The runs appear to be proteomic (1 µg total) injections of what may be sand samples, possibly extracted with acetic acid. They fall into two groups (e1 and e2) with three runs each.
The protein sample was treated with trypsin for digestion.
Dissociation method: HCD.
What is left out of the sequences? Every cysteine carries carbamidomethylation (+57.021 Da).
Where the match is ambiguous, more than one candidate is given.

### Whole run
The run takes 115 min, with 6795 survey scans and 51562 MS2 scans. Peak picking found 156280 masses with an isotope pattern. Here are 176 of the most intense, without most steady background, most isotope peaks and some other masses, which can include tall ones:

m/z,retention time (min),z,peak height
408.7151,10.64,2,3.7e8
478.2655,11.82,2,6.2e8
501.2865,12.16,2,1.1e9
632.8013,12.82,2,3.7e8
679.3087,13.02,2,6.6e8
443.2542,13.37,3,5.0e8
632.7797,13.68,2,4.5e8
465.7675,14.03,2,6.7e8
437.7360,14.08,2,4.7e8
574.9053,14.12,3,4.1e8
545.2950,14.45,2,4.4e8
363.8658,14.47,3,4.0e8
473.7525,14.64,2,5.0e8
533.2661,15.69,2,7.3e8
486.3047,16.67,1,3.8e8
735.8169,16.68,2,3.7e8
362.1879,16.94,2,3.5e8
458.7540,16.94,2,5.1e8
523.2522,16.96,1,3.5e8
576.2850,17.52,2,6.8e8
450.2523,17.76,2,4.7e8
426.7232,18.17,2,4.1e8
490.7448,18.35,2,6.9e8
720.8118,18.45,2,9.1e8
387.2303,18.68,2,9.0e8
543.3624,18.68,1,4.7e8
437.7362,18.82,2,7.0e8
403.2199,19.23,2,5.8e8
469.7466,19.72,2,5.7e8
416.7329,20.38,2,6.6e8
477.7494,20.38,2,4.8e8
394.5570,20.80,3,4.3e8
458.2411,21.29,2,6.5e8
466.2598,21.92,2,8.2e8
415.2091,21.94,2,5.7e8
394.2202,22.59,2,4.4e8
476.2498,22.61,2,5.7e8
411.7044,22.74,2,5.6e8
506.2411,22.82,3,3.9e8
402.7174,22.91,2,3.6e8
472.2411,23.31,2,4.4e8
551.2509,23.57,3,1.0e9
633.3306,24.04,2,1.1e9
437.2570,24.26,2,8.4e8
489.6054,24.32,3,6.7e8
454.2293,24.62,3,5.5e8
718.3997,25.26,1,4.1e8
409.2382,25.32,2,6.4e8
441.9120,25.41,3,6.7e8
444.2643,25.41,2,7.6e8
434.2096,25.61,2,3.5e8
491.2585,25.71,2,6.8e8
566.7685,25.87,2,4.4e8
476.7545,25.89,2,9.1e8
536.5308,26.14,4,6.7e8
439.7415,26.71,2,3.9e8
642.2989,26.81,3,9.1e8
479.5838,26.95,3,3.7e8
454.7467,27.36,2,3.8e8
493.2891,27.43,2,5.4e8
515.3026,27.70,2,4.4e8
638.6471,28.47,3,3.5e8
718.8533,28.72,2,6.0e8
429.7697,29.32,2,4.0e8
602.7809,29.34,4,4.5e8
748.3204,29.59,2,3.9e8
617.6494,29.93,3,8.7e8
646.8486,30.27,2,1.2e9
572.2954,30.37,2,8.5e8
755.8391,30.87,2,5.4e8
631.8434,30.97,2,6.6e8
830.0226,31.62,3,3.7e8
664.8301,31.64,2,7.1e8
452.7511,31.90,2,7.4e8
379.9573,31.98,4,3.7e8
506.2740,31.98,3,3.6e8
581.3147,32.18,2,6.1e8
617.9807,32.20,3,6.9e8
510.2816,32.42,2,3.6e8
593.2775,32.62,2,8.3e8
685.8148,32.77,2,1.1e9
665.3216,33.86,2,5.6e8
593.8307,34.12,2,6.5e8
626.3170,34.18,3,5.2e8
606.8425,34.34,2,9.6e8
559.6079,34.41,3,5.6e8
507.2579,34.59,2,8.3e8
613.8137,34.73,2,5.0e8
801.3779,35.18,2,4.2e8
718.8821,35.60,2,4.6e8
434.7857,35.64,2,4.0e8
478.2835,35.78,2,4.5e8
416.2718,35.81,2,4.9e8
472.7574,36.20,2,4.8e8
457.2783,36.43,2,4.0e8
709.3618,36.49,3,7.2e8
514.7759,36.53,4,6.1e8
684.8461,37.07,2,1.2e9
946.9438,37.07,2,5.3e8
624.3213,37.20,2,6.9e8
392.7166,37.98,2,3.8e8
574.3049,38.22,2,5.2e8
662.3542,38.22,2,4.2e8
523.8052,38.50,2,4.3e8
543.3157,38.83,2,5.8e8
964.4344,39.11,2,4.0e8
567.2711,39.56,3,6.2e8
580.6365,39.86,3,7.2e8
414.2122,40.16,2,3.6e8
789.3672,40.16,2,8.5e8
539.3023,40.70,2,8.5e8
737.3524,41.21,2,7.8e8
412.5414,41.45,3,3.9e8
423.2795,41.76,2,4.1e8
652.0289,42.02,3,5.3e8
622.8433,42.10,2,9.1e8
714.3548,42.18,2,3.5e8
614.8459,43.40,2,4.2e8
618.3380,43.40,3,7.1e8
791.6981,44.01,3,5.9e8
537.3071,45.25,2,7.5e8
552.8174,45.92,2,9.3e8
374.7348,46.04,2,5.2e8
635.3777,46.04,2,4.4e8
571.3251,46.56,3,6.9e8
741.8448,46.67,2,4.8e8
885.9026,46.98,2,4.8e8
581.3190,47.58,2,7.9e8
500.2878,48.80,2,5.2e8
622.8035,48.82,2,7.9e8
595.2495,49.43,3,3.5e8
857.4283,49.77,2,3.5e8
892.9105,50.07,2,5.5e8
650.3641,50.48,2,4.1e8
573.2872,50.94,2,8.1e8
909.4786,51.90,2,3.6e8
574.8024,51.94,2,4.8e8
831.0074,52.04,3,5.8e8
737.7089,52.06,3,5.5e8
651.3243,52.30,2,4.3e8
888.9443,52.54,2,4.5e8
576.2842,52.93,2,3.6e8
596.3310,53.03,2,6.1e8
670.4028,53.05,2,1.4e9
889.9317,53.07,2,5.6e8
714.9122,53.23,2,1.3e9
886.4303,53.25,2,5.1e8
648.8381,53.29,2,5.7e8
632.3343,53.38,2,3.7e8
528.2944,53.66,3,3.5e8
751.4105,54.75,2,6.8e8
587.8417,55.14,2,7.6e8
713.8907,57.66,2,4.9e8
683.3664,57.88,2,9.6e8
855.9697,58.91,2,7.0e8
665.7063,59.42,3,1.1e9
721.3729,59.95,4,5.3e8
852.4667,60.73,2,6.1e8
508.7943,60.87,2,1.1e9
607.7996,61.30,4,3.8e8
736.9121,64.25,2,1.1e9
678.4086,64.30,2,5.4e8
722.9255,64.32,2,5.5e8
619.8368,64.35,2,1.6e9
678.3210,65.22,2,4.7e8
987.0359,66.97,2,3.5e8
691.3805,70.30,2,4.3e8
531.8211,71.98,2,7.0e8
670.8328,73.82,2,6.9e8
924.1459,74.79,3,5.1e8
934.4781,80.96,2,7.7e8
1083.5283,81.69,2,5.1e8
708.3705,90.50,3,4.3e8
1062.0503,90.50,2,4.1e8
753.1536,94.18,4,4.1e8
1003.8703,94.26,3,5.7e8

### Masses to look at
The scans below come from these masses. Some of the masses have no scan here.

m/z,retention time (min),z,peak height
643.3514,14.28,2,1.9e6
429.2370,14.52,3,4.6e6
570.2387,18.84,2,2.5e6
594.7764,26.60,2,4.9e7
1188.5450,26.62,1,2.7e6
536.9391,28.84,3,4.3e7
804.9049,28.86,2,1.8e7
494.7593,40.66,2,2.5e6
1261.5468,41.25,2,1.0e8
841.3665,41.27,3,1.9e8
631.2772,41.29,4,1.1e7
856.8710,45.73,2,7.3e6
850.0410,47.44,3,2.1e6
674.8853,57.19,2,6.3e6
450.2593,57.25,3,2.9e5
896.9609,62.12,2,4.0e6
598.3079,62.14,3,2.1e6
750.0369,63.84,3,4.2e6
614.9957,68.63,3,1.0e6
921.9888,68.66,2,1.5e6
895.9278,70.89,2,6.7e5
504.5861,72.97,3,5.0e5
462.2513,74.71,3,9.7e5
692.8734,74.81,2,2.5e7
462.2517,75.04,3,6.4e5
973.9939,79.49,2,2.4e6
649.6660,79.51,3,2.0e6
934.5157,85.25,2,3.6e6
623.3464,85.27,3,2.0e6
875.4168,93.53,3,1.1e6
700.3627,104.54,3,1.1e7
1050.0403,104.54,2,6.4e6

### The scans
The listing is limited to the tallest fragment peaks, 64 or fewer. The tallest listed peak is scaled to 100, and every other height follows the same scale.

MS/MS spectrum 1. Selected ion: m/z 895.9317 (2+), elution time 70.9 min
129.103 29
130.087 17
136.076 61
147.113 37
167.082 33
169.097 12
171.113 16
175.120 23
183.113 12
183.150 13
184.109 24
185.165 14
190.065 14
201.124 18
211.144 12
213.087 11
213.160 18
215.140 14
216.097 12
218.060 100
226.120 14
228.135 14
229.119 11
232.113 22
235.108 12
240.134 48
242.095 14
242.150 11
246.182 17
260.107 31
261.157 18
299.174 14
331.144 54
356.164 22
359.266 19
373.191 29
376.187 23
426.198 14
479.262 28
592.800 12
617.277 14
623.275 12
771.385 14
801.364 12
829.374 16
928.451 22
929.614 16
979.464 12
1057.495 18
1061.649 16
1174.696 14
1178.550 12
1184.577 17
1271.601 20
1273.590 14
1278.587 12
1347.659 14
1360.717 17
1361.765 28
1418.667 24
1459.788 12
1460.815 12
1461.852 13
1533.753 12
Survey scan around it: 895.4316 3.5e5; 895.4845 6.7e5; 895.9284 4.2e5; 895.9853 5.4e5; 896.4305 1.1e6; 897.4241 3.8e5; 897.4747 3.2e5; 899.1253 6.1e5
Hits:
- QMIFDVESAYQAFNK: 99%
Peak annotations:
147.113 → y1
261.157 → y2
479.262 → y4
928.451 → y8
1057.495 → y9
1271.601 → y11
1418.667 → y12
260.107 → b2
373.191 → b3
129.103 → y1-H2O
130.087 → y1-NH3
242.095 → b2-H2O
356.164 → b3-NH3
617.277 → b5-H2O
232.113 → a2
376.187 → IFD internal
136.076 → Y immonium

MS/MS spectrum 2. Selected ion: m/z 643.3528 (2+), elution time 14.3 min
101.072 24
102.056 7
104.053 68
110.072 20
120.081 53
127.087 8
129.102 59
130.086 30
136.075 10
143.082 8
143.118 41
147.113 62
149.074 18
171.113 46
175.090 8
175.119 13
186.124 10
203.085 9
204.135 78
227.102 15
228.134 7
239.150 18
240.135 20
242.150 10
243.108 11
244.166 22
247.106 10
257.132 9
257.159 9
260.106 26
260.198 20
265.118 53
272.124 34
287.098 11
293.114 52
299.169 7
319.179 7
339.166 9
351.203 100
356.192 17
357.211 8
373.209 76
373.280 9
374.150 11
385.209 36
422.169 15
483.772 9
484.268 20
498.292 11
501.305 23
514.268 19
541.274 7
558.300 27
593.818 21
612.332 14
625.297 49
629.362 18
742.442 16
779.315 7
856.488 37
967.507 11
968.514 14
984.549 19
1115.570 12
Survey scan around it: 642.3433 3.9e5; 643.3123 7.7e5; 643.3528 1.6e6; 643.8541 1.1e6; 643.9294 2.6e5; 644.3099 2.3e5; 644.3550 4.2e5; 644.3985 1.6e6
Hits:
- VAMQNIQKPEK: 99%
Peak annotations:
147.113 → y1
373.209 → y3
501.305 → y4
629.362 → y5
742.442 → y6
856.488 → y7
984.549 → y8
558.300 → y9++
593.818 → y10++
171.113 → b2
129.102 → y1-H2O
130.086 → y1-NH3
612.332 → y5-NH3
483.772 → y8-H2O++
143.118 → a2
356.192 → QNI internal
374.150 → MQN internal
101.072 → Q immonium
102.056 → E immonium
104.053 → M immonium

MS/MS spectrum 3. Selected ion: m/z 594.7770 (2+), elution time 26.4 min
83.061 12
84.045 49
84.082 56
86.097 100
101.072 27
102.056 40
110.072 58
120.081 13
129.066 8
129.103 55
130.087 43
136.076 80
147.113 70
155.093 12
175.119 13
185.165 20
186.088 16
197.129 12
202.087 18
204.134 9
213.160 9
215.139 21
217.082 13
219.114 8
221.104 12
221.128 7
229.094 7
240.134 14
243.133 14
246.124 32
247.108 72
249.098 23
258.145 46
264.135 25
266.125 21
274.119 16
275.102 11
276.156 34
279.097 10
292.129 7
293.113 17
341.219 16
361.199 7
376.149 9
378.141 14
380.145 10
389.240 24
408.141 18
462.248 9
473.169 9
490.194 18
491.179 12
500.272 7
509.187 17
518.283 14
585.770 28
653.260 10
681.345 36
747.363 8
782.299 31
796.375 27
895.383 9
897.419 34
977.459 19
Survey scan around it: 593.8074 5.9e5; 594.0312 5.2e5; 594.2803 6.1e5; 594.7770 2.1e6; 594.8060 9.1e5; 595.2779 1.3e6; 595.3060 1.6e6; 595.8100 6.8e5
Hits:
- QYTDYEIEK: 99%
Peak annotations:
147.113 → y1
276.156 → y2
389.240 → y3
518.283 → y4
681.345 → y5
796.375 → y6
897.419 → y7
292.129 → b2
129.103 → y1-H2O
130.087 → y1-NH3
258.145 → y2-H2O
500.272 → y4-H2O
274.119 → b2-H2O
275.102 → b2-NH3
376.149 → b3-NH3
490.194 → b4-H2O
491.179 → b4-NH3
653.260 → b5-H2O
782.299 → b6-H2O
895.383 → b7-H2O
101.072 → a1
264.135 → a2
585.770 → precursor-H2O++
215.139 → EI-CO internal
217.082 → TD internal
243.133 → EI internal
279.097 → DY internal
293.113 → YE internal
380.145 → YTD internal
408.141 → DYE internal
509.187 → TDYE internal
84.045 → E-H2O immonium
84.082 → K-NH3 immonium
86.097 → L/I immonium
102.056 → E immonium
136.076 → Y immonium

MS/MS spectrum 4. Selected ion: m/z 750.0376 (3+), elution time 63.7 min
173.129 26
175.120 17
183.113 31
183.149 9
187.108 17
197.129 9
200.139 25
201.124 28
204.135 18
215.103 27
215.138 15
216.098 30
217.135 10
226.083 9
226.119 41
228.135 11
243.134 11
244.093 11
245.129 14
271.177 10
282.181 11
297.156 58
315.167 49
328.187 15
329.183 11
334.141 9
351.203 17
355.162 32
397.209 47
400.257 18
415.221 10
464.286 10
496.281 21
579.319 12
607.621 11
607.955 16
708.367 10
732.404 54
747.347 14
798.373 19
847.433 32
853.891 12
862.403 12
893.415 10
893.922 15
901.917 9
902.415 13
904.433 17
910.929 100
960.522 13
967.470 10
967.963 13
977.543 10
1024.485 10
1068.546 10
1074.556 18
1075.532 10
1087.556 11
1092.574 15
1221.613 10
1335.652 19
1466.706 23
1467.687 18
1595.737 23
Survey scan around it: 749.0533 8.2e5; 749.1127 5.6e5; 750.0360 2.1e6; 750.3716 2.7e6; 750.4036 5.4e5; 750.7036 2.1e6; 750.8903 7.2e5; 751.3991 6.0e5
Hits:
- VTNLPQEMNEDELRDLFGK: 99%
Peak annotations:
204.135 → y2
351.203 → y3
464.286 → y4
579.319 → y5
977.543 → y8
1092.574 → y9
1221.613 → y10
1335.652 → y11
1466.706 → y12
1595.737 → y13
798.373 → y13++
862.403 → y14++
910.929 → y15++
967.470 → y16++
1024.485 → y17++
201.124 → b2
315.167 → b3
187.108 → y2-NH3
960.522 → y8-NH3
1074.556 → y9-H2O
853.891 → y14-NH3++
901.917 → y15-H2O++
902.415 → y15-NH3++
183.113 → b2-H2O
297.156 → b3-H2O
173.129 → a2
200.139 → NL-CO internal
215.138 → EL-CO internal
216.098 → TN internal
226.083 → NE-H2O internal
226.119 → PQ internal
228.135 → NL internal
243.134 → EL internal
244.093 → NE internal
329.183 → TNL internal
355.162 → PQE internal

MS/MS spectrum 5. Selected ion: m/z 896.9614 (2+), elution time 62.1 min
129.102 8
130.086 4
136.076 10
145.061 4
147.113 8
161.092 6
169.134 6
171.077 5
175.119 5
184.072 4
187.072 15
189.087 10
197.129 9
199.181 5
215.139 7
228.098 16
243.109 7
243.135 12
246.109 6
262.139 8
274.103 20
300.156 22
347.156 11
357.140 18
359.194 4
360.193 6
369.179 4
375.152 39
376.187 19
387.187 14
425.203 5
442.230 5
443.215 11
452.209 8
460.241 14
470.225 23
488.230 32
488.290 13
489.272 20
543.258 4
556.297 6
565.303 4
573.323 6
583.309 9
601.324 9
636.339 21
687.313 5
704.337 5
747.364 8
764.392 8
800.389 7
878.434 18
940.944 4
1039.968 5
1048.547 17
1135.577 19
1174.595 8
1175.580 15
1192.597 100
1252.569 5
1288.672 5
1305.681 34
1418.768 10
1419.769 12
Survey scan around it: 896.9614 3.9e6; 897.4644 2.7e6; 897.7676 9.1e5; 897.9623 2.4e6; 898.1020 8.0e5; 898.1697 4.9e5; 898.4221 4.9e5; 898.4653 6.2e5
Hits:
- TSGELIGSGLNQFLNDK: 99%
Peak annotations:
147.113 → y1
262.139 → y2
376.187 → y3
489.272 → y4
636.339 → y5
764.392 → y6
878.434 → y7
1048.547 → y9
1135.577 → y10
1192.597 → y11
1305.681 → y12
1418.768 → y13
189.087 → b2
246.109 → b3
375.152 → b4
488.230 → b5
601.324 → b6
129.102 → y1-H2O
130.086 → y1-NH3
747.364 → y6-NH3
1174.595 → y11-H2O
1175.580 → y11-NH3
1288.672 → y12-NH3
171.077 → b2-H2O
228.098 → b3-H2O
357.140 → b4-H2O
470.225 → b5-H2O
583.309 → b6-H2O
161.092 → a2
347.156 → a4
460.241 → a5
573.323 → a6
145.061 → SG internal
187.072 → GE internal
215.139 → EL-CO internal
243.109 → NQ internal
243.135 → EL internal
274.103 → SGE internal
300.156 → GEL internal
387.187 → SGEL internal
1419.769 → y13 13C

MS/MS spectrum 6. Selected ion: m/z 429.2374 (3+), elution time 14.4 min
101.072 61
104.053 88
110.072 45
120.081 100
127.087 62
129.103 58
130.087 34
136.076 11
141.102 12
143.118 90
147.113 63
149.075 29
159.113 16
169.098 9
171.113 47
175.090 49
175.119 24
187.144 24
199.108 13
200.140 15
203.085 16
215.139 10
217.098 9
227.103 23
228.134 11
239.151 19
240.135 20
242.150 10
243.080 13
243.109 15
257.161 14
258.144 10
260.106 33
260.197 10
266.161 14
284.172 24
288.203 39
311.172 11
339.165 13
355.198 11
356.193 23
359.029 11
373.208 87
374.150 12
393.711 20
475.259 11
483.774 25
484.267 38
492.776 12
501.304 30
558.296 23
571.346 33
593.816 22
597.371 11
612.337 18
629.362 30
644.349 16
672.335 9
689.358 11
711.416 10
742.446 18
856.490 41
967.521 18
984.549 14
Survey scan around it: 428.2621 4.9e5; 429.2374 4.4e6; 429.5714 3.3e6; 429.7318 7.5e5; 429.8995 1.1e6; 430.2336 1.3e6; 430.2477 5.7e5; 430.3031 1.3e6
The same neutral mass as scan 2, at another charge and at about the same time. Recurring here: scan 2's y3, y4, y5, y6, y7, y8, y9++ and y10++.
Hits:
- VAMQNIQKPEK: 99%
Peak annotations:
147.113 → y1
373.208 → y3
501.304 → y4
629.362 → y5
742.446 → y6
856.490 → y7
984.549 → y8
492.776 → y8++
558.296 → y9++
593.816 → y10++
171.113 → b2
129.103 → y1-H2O
130.087 → y1-NH3
258.144 → y2-H2O
355.198 → y3-H2O
242.150 → y4-H2O++
612.337 → y5-NH3
967.521 → y8-NH3
483.774 → y8-H2O++
143.118 → a2
175.090 → AM-CO internal
199.108 → PE-CO internal
200.140 → NI-CO internal
203.085 → AM internal
227.103 → PE internal
228.134 → NI internal
243.109 → QN internal
257.161 → QK internal
260.106 → MQ internal
356.193 → QNI internal
374.150 → MQN internal
101.072 → Q immonium
104.053 → M immonium

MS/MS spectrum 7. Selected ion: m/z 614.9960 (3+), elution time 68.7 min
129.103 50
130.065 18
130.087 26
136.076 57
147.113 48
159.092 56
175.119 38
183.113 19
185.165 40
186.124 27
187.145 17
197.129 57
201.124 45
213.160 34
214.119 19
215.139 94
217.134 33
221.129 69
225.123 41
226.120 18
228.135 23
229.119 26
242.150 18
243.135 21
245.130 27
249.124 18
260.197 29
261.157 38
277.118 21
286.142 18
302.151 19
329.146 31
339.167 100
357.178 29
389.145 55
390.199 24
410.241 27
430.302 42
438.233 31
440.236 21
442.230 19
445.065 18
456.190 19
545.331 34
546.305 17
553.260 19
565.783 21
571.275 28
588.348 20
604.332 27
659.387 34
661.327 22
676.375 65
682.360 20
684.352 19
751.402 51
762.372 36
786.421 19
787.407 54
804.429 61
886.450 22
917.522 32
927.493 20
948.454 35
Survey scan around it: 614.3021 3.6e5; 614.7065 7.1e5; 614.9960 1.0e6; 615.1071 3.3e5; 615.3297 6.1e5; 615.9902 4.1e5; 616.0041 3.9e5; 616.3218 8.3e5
Hits:
- ELNVDLNQLQMDGILK: 99%
Peak annotations:
147.113 → y1
260.197 → y2
187.145 → y3++
430.302 → y4
545.331 → y5
676.375 → y6
804.429 → y7
917.522 → y8
243.135 → b2
357.178 → b3
571.275 → b5
684.352 → b6
129.103 → y1-H2O
130.087 → y1-NH3
786.421 → y7-H2O
787.407 → y7-NH3
225.123 → b2-H2O
339.167 → b3-H2O
438.233 → b4-H2O
553.260 → b5-H2O
215.139 → a2
286.142 → DGI internal
329.146 → NVD internal
442.230 → LNVD internal

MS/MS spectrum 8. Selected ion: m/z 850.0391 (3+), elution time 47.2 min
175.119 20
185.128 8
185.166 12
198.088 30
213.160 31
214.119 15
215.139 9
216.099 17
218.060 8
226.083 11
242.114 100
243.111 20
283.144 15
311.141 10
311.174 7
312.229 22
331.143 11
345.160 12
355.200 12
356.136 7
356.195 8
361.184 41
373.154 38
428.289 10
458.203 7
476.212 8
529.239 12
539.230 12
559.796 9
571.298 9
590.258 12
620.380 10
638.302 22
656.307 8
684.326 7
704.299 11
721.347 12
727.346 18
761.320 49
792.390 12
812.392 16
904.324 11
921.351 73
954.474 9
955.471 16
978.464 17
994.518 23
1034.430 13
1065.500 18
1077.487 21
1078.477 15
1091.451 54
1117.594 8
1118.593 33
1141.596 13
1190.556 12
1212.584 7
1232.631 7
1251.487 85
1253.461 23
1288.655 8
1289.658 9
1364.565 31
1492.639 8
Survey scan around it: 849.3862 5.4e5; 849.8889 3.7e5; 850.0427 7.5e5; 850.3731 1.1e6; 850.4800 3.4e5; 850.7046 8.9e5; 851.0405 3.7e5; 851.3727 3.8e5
Hits:
- (+26)-TNMPSVASQNQLCGLCGNNDGER: 85%
Peak annotations:
175.119 → y1
361.184 → y3
476.212 → y4
590.258 → y5
704.299 → y6
761.320 → y7
921.351 → y8
1034.430 → y9
1091.451 → y10
1251.487 → y11
1364.565 → y12
1492.639 → y13
242.114 → b2
373.154 → b3
656.307 → b6
727.346 → b7
458.203 → y4-H2O
904.324 → y8-NH3
539.230 → b5-H2O
638.302 → b6-H2O
214.119 → a2
345.160 → a3
198.088 → SQ-H2O internal
216.099 → SQ internal
218.060 → CG internal
243.111 → QN internal
331.143 → LCG internal
355.200 → PSVA internal
356.195 → NQL internal

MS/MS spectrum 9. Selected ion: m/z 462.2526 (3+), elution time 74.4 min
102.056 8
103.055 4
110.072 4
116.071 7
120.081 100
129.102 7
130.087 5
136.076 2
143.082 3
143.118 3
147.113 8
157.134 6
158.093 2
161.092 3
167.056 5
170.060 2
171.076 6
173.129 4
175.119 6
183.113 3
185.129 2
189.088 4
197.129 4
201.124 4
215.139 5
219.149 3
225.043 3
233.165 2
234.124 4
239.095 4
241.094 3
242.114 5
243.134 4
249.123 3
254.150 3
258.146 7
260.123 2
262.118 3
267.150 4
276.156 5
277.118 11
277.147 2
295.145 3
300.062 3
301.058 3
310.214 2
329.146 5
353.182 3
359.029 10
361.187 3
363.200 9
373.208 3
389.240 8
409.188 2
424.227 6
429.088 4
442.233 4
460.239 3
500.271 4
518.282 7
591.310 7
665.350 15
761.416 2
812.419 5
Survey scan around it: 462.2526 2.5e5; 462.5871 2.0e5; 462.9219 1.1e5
Hits:
- STAISLFFELEK: 99%
Peak annotations:
147.113 → y1
276.156 → y2
389.240 → y3
518.282 → y4
665.350 → y5
812.419 → y6
189.088 → b2
260.123 → b3
373.208 → b4
460.239 → b5
129.102 → y1-H2O
130.087 → y1-NH3
258.146 → y2-H2O
500.271 → y4-H2O
171.076 → b2-H2O
242.114 → b3-H2O
442.233 → b5-H2O
161.092 → a2
157.134 → AI-CO internal
173.129 → IS-CO internal
183.113 → IS-H2O internal
185.129 → AI internal
201.124 → IS internal
215.139 → EL-CO internal
243.134 → EL internal
249.123 → FE-CO internal
267.150 → FF-CO internal
277.118 → FE internal
295.145 → FF internal
102.056 → E immonium
120.081 → F immonium

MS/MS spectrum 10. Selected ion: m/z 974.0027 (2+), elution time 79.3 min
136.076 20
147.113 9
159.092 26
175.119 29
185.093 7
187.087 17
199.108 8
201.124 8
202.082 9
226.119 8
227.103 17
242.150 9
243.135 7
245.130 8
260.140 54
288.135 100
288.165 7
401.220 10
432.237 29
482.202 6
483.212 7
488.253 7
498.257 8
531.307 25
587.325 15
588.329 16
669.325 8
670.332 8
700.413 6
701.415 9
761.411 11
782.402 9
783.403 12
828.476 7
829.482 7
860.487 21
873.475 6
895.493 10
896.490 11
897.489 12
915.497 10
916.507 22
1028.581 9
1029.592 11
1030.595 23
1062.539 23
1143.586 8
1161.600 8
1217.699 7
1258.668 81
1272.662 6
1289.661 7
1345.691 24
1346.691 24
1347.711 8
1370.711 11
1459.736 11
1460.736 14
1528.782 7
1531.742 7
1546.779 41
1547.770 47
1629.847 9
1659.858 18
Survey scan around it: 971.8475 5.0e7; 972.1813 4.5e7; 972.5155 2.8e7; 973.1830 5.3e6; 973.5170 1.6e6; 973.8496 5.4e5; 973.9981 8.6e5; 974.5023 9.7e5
Hits:
- TWISNSPVSDVMVVWAR: 90%
Peak annotations:
175.119 → y1
432.237 → y3
531.307 → y4
761.411 → y6
860.487 → y7
1062.539 → y9
1161.600 → y10
1258.668 → y11
1345.691 → y12
1459.736 → y13
1546.779 → y14
1659.858 → y15
288.135 → b2
401.220 → b3
488.253 → b4
1143.586 → y10-H2O
1528.782 → y14-H2O
260.140 → a2
185.093 → SP internal
201.124 → IS internal
202.082 → SN internal
498.257 → PVSDV internal
159.092 → W immonium
1346.691 → y12 13C
1460.736 → y13 13C
1547.770 → y14 13C

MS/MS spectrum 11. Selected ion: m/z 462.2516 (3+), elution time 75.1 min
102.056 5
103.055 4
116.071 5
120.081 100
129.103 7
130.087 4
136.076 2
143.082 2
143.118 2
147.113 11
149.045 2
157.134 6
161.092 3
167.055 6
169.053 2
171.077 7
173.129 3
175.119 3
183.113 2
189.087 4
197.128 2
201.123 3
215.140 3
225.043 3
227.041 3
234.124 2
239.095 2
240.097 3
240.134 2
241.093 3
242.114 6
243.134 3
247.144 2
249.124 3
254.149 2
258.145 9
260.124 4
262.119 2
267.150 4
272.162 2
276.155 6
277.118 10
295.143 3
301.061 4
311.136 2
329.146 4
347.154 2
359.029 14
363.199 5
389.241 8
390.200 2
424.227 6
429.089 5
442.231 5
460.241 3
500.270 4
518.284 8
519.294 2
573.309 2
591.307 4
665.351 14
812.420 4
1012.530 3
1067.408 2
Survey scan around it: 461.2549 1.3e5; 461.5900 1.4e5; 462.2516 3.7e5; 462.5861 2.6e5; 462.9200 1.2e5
The same precursor as scan 9. Shared peaks include scan 9's b3, b5, y1, y2, y3, y4, y5 and y6.
Hits:
- STAISLFFELEK: 99%
Peak annotations:
147.113 → y1
276.155 → y2
389.241 → y3
518.284 → y4
665.351 → y5
812.420 → y6
1012.530 → y8
189.087 → b2
260.124 → b3
460.241 → b5
129.103 → y1-H2O
130.087 → y1-NH3
258.145 → y2-H2O
500.270 → y4-H2O
171.077 → b2-H2O
242.114 → b3-H2O
442.231 → b5-H2O
161.092 → a2
173.129 → IS-CO internal
183.113 → IS-H2O internal
201.123 → IS internal
215.140 → EL-CO internal
243.134 → EL internal
249.124 → FE-CO internal
254.149 → AIS-H2O internal
267.150 → FF-CO internal
272.162 → AIS internal
277.118 → FE internal
295.143 → FF internal
390.200 → FEL internal
102.056 → E immonium
120.081 → F immonium

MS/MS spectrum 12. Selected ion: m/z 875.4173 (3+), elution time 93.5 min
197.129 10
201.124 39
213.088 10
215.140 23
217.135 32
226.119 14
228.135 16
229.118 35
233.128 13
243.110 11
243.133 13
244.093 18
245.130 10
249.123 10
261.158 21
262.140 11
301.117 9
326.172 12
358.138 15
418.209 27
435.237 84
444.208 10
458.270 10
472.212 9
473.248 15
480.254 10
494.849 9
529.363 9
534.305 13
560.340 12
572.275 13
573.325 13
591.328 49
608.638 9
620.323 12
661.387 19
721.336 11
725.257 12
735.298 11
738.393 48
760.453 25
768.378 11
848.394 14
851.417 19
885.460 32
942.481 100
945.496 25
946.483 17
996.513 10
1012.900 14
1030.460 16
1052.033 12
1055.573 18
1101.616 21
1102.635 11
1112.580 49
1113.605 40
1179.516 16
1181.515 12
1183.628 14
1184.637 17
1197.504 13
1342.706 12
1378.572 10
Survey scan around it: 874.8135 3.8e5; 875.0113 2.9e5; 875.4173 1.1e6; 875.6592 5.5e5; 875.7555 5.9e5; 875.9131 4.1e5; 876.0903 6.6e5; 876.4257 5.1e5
Hits:
- LTNDQFEFDSPFAGLGFFGVPYR: 90%
Peak annotations:
435.237 → y3
534.305 → y4
591.328 → y5
738.393 → y6
885.460 → y7
942.481 → y8
1055.573 → y9
1112.580 → y10
1183.628 → y11
215.140 → b2
444.208 → b4
572.275 → b5
848.394 → b7
1197.504 → b10
418.209 → y3-NH3
197.129 → b2-H2O
1179.516 → b10-H2O
217.135 → PF-CO internal
228.135 → GLG internal
244.093 → DQ internal
245.130 → PF internal
358.138 → NDQ internal
1184.637 → y11 13C

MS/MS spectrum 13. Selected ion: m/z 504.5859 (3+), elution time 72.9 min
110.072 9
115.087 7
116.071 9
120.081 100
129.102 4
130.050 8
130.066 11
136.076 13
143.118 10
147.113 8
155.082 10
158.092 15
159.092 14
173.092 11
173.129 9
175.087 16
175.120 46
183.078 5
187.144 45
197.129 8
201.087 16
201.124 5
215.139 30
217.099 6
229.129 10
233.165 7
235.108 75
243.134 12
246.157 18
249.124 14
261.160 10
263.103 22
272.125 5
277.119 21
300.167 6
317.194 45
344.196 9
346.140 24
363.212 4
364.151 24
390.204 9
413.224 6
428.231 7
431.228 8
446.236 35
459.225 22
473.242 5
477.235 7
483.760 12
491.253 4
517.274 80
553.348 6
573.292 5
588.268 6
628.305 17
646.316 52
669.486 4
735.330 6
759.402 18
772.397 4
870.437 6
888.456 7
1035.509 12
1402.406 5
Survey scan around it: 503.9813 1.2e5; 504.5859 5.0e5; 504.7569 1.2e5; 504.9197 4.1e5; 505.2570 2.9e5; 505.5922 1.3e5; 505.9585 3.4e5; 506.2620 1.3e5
Hits:
- DFTIFELEAEAAR: 99%
Peak annotations:
175.120 → y1
246.157 → y2
317.194 → y3
446.236 → y4
517.274 → y5
646.316 → y6
759.402 → y7
1035.509 → y9
263.103 → b2
364.151 → b3
477.235 → b4
158.092 → y1-NH3
229.129 → y2-NH3
300.167 → y3-NH3
428.231 → y4-H2O
628.305 → y6-H2O
870.437 → y8-H2O
346.140 → b3-H2O
459.225 → b4-H2O
735.330 → b6-H2O
235.108 → a2
173.092 → EA-CO internal
183.078 → EA-H2O internal
187.144 → TI-CO internal
197.129 → TI-H2O internal
201.087 → EA internal
215.139 → TI internal
233.165 → IF-CO internal
243.134 → EL internal
249.124 → FT internal
261.160 → IF internal
272.125 → AEA internal
277.119 → FE internal
390.204 → IFE internal
491.253 → TIFE internal
120.081 → F immonium

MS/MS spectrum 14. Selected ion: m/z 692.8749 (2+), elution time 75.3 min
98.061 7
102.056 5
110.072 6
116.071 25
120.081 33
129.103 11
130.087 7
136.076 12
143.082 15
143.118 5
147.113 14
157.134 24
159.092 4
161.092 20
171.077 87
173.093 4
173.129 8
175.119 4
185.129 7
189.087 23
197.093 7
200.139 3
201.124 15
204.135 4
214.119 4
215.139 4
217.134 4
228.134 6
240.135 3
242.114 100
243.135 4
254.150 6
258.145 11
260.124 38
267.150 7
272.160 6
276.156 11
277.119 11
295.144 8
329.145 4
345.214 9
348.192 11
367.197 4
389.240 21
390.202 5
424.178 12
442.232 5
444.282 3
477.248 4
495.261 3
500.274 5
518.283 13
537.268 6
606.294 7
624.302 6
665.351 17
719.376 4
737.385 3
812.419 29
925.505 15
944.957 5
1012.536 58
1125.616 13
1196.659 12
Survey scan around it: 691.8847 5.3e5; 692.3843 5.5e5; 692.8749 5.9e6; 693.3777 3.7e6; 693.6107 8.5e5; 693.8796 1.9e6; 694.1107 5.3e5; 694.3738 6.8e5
The same neutral mass as scan 9, in a different charge state. The peaks in common include scan 9's b2, b3, y1, y2, y3, y4, y5 and y6.
Hits:
- STAISLFFELEK: 99%
Peak annotations:
147.113 → y1
276.156 → y2
389.240 → y3
518.283 → y4
665.351 → y5
812.419 → y6
925.505 → y7
1012.536 → y8
1125.616 → y9
1196.659 → y10
189.087 → b2
260.124 → b3
129.103 → y1-H2O
130.087 → y1-NH3
258.145 → y2-H2O
500.274 → y4-H2O
171.077 → b2-H2O
242.114 → b3-H2O
442.232 → b5-H2O
161.092 → a2
157.134 → AI-CO internal
173.093 → TA internal
173.129 → IS-CO internal
185.129 → AI internal
201.124 → IS internal
215.139 → EL-CO internal
243.135 → EL internal
254.150 → AIS-H2O internal
267.150 → FF-CO internal
272.160 → AIS internal
277.119 → FE internal
295.144 → FF internal
348.192 → SLF internal
390.202 → FEL internal
495.261 → SLFF internal
537.268 → LFFE internal
102.056 → E immonium
120.081 → F immonium

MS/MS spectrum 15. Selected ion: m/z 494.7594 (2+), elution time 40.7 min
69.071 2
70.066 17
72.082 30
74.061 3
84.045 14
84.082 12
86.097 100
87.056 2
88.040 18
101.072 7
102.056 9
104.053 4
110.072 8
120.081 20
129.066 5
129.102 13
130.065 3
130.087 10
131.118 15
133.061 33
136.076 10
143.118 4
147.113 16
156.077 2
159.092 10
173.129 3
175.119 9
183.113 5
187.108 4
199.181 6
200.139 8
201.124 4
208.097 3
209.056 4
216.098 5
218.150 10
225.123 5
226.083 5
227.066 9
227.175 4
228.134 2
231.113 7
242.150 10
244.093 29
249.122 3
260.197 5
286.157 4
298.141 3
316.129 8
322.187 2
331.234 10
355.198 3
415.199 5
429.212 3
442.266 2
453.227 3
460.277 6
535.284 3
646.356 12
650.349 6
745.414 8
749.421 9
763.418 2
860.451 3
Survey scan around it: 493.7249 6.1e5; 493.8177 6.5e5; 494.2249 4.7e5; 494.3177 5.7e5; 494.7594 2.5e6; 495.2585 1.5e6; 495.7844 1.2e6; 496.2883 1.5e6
Hits:
- DQVWELAK: 99%
Peak annotations:
147.113 → y1
218.150 → y2
331.234 → y3
460.277 → y4
646.356 → y5
244.093 → b2
129.102 → y1-H2O
130.087 → y1-NH3
200.139 → y2-H2O
201.124 → y2-NH3
442.266 → y4-H2O
226.083 → b2-H2O
227.066 → b2-NH3
88.040 → a1
216.098 → a2
228.134 → QV internal
286.157 → VW internal
316.129 → WE internal
415.199 → VWE internal
429.212 → WEL internal
72.082 → V immonium
84.045 → E-H2O immonium
84.082 → K-NH3 immonium
86.097 → L/I immonium
101.072 → Q immonium
102.056 → E immonium
159.092 → W immonium

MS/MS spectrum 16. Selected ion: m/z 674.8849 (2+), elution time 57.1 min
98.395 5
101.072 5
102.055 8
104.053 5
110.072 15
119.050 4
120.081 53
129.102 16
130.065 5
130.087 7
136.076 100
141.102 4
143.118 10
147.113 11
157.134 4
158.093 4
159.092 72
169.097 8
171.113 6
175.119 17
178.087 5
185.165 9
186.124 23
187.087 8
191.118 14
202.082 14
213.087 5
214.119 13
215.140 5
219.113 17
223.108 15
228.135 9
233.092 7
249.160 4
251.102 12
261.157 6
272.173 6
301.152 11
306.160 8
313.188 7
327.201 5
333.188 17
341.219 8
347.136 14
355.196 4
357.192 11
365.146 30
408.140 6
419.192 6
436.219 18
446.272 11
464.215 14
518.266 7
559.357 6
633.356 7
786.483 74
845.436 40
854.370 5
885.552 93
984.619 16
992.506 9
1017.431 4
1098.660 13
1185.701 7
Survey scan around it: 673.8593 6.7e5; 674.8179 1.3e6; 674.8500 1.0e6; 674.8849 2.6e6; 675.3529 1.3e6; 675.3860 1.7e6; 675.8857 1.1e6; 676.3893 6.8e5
Hits:
- YSNVVINLIGTR: 99%
Peak annotations:
175.119 → y1
333.188 → y3
446.272 → y4
559.357 → y5
786.483 → y7
885.552 → y8
984.619 → y9
1098.660 → y10
1185.701 → y11
251.102 → b2
365.146 → b3
464.215 → b4
158.093 → y1-NH3
233.092 → b2-H2O
347.136 → b3-H2O
223.108 → a2
436.219 → a4
143.118 → IG-CO internal
171.113 → IG internal
186.124 → NV-CO internal
202.082 → SN internal
214.119 → NV internal
228.135 → IN internal
301.152 → SNV internal
313.188 → NVV internal
327.201 → VIN internal
341.219 → INL internal
136.076 → Y immonium

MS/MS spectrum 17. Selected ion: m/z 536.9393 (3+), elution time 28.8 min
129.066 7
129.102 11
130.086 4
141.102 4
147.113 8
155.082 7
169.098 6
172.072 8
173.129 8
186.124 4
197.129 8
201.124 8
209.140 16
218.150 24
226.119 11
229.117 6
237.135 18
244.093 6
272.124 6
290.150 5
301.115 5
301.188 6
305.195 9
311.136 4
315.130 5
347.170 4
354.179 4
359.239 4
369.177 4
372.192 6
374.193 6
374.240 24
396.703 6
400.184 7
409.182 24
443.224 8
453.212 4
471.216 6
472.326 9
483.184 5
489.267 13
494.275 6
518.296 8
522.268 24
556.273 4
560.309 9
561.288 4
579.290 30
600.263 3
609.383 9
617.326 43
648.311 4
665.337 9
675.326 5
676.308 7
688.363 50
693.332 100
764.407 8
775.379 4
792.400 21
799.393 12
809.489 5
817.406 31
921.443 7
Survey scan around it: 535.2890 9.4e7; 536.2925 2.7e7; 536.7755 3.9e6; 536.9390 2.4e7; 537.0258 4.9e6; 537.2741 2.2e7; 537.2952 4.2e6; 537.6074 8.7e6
Hits:
- HVGDLGNVEAGADGVAK: 99%
Peak annotations:
147.113 → y1
218.150 → y2
374.240 → y4
489.267 → y5
560.309 → y6
617.326 → y7
688.363 → y8
817.406 → y9
237.135 → b2
409.182 → b4
522.268 → b5
579.290 → b6
290.150 → b6++
693.332 → b7
347.170 → b7++
792.400 → b8
396.703 → b8++
921.443 → b9
129.102 → y1-H2O
130.086 → y1-NH3
201.124 → y2-NH3
799.393 → y9-H2O
675.326 → b7-H2O
676.308 → b7-NH3
775.379 → b8-NH3
209.140 → a2
494.275 → a5
665.337 → a7
764.407 → a8
129.066 → AG internal
172.072 → GN internal
229.117 → DL internal
244.093 → GAD internal
272.124 → VGD internal
301.115 → GADG internal
315.130 → AGAD internal
400.184 → DLGN internal

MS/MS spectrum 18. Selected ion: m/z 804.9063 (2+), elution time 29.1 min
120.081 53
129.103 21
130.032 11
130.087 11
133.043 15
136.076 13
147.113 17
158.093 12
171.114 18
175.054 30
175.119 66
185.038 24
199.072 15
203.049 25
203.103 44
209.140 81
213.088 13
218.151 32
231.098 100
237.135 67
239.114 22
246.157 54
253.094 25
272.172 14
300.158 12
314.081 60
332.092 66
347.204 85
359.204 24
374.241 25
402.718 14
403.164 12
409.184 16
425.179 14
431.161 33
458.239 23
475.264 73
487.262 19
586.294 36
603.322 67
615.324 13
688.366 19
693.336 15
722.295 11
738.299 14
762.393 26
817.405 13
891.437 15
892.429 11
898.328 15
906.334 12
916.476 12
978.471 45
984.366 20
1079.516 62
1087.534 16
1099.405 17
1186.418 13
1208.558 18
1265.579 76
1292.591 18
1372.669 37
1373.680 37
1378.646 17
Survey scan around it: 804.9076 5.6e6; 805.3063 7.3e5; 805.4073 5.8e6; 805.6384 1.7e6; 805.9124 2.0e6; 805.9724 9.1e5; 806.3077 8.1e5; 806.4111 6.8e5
Same neutral mass as scan 17, in a different charge state and at about the same time. Shared peaks include scan 17's b2, b4, b7, y1, y2, y4, y8 and y9.
Hits:
- HVGDLGNVEAGADGVAK: 99%
Peak annotations:
147.113 → y1
218.151 → y2
374.241 → y4
688.366 → y8
817.405 → y9
916.476 → y10
1087.534 → y12
1372.669 → y15
237.135 → b2
409.184 → b4
693.336 → b7
1292.591 → b14
129.103 → y1-H2O
130.087 → y1-NH3
209.140 → a2
1373.680 → y15 13C

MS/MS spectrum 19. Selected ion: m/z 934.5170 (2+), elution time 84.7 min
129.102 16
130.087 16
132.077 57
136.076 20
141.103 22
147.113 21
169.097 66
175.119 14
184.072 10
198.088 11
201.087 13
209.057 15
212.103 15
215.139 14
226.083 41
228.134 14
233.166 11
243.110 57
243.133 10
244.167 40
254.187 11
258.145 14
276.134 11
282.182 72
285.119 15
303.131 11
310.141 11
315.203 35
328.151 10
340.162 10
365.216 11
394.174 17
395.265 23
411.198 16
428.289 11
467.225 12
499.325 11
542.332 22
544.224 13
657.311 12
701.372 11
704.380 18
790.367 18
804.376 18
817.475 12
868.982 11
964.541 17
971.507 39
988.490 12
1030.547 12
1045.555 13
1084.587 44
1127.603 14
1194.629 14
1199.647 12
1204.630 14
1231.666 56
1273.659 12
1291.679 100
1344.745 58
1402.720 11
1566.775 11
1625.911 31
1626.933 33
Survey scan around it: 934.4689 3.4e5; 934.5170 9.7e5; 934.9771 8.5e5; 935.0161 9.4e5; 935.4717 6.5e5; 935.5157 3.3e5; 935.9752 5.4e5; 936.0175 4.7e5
Hits:
- NQPAILFIDEIDAIAPK: 99%
Peak annotations:
147.113 → y1
244.167 → y2
315.203 → y3
428.289 → y4
499.325 → y5
971.507 → y9
1084.587 → y10
1231.666 → y11
1344.745 → y12
1625.911 → y15
243.110 → b2
340.162 → b3
411.198 → b4
129.102 → y1-H2O
130.087 → y1-NH3
868.982 → y16-NH3++
226.083 → b2-NH3
394.174 → b4-NH3
282.182 → PAI internal
395.265 → PAIL internal
542.332 → PAILF internal

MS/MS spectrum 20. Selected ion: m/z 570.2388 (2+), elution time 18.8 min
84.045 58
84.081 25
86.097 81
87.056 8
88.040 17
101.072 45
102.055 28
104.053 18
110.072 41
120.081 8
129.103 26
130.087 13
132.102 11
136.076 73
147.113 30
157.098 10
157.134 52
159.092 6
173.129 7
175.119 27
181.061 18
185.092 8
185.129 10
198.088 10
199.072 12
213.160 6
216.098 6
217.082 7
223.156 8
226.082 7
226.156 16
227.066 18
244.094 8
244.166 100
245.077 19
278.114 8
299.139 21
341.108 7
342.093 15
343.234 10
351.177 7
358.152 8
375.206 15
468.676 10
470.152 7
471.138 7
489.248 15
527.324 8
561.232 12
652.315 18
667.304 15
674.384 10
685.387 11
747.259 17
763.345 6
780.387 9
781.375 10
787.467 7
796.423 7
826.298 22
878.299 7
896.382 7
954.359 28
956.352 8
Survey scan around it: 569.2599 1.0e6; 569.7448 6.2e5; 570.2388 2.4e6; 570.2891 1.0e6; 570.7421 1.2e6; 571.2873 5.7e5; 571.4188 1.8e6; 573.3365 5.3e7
Hits:
- QDDEYNMPK: 99%
Peak annotations:
147.113 → y1
244.166 → y2
375.206 → y3
489.248 → y4
652.315 → y5
896.382 → y7
244.094 → b2
129.103 → y1-H2O
130.087 → y1-NH3
226.156 → y2-H2O
763.345 → y6-H2O
226.082 → b2-H2O
227.066 → b2-NH3
341.108 → b3-H2O
342.093 → b3-NH3
470.152 → b4-H2O
471.138 → b4-NH3
747.259 → b6-H2O
878.299 → b7-H2O
101.072 → a1
216.098 → a2
561.232 → precursor-H2O++
84.045 → E-H2O immonium
84.081 → K-NH3 immonium
87.056 → N immonium
88.040 → D immonium
102.055 → E immonium
104.053 → M immonium
136.076 → Y immonium

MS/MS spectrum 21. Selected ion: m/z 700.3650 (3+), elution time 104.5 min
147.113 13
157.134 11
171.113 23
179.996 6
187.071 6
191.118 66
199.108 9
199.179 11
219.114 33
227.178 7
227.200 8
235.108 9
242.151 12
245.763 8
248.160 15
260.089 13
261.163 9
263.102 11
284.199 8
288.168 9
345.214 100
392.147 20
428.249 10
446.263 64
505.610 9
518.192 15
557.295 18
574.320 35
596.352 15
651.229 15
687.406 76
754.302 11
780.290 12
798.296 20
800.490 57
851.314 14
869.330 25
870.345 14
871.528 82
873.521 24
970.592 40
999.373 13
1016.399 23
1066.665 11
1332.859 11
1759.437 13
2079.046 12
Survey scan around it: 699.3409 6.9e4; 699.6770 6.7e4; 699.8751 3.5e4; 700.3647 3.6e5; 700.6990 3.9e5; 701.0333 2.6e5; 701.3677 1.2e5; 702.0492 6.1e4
Hits:
- AFSGDFEDFLVALLQTPTK: 99%
Peak annotations:
147.113 → y1
248.160 → y2
345.214 → y3
446.263 → y4
574.320 → y5
687.406 → y6
800.490 → y7
871.528 → y8
970.592 → y9
219.114 → b2
754.302 → b7
869.330 → b8
1016.399 → b9
428.249 → y4-H2O
557.295 → y5-NH3
1066.665 → y10-NH3
851.314 → b8-H2O
191.118 → a2
171.113 → VA internal
199.108 → TP internal
199.179 → LL-CO internal
227.178 → LL internal
235.108 → FS internal
242.151 → LQ internal
260.089 → SGD internal
263.102 → DF internal
284.199 → LVA internal
392.147 → DFE internal

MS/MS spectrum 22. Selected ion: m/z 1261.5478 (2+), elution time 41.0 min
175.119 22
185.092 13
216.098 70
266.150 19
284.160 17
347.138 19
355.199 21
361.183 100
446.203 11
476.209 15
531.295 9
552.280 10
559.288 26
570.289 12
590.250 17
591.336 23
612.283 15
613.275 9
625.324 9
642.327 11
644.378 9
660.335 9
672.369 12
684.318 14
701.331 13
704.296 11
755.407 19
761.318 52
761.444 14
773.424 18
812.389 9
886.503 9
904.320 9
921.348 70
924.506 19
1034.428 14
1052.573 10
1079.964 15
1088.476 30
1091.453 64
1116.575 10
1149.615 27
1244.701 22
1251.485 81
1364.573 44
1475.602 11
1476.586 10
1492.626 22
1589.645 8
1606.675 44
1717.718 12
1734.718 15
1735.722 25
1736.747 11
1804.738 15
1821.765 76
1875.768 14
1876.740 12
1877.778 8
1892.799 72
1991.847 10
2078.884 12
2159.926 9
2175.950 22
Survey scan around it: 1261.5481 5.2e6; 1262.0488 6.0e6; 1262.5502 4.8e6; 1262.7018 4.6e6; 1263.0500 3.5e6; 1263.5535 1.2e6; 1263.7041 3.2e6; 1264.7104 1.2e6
Against scan 8, this peptide measures about 26.01 Da lighter. Recurring here: scan 8's y6, y7, y8, y9, y10, y11, y12 and y13. Shifted by that mass: scan 8's b2 to 216.098, b3 to 347.138, b7 to 701.331.
Hits:
- TNMPSVASQNQLCGLCGNNDGER: 99%
Peak annotations:
175.119 → y1
361.183 → y3
476.209 → y4
590.250 → y5
704.296 → y6
761.318 → y7
921.348 → y8
1034.428 → y9
1091.453 → y10
1251.485 → y11
1364.573 → y12
1492.626 → y13
1606.675 → y14
1734.718 → y15
1821.765 → y16
1892.799 → y17
1991.847 → y18
2078.884 → y19
2175.950 → y20
1088.476 → y20++
216.098 → b2
347.138 → b3
701.331 → b7
904.320 → y8-NH3
1475.602 → y13-NH3
1589.645 → y14-NH3
1717.718 → y15-NH3
1804.738 → y16-NH3
1875.768 → y17-NH3
1079.964 → y20-NH3++
612.283 → b6-H2O
185.092 → PS internal
266.150 → PSV-H2O internal
284.160 → PSV internal
355.199 → PSVA internal
570.289 → PSVASQ internal
1735.722 → y15 13C

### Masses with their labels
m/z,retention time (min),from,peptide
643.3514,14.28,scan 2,VAMQNIQKPEK
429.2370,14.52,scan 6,VAMQNIQKPEK
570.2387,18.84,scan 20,QDDEYNMPK
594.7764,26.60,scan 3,QYTDYEIEK
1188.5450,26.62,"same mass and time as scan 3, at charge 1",QYTDYEIEK
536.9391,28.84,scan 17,HVGDLGNVEAGADGVAK
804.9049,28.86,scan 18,HVGDLGNVEAGADGVAK
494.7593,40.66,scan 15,DQVWELAK
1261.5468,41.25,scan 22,TNMPSVASQNQLCGLCGNNDGER
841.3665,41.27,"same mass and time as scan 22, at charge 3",TNMPSVASQNQLCGLCGNNDGER
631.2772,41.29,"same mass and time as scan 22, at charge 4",TNMPSVASQNQLCGLCGNNDGER
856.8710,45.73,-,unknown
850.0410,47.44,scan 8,(+26)-TNMPSVASQNQLCGLCGNNDGER
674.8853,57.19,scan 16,YSNVVINLIGTR
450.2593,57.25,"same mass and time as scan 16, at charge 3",YSNVVINLIGTR
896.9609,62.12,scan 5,TSGELIGSGLNQFLNDK
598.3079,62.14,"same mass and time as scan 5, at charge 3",TSGELIGSGLNQFLNDK
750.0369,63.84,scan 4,VTNLPQEMNEDELRDLFGK
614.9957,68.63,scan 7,ELNVDLNQLQMDGILK
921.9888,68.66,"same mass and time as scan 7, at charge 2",ELNVDLNQLQMDGILK
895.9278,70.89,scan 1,QMIFDVESAYQAFNK
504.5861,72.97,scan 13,DFTIFELEAEAAR
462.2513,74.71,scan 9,STAISLFFELEK
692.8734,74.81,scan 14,STAISLFFELEK
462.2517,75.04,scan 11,STAISLFFELEK
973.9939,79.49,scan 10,TWISNSPVSDVMVVWAR
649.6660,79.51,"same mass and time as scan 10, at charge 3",TWISNSPVSDVMVVWAR
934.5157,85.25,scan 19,NQPAILFIDEIDAIAPK
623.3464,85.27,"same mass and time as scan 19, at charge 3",NQPAILFIDEIDAIAPK
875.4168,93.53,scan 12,LTNDQFEFDSPFAGLGFFGVPYR
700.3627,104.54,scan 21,AFSGDFEDFLVALLQTPTK
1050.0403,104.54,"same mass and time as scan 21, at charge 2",AFSGDFEDFLVALLQTPTK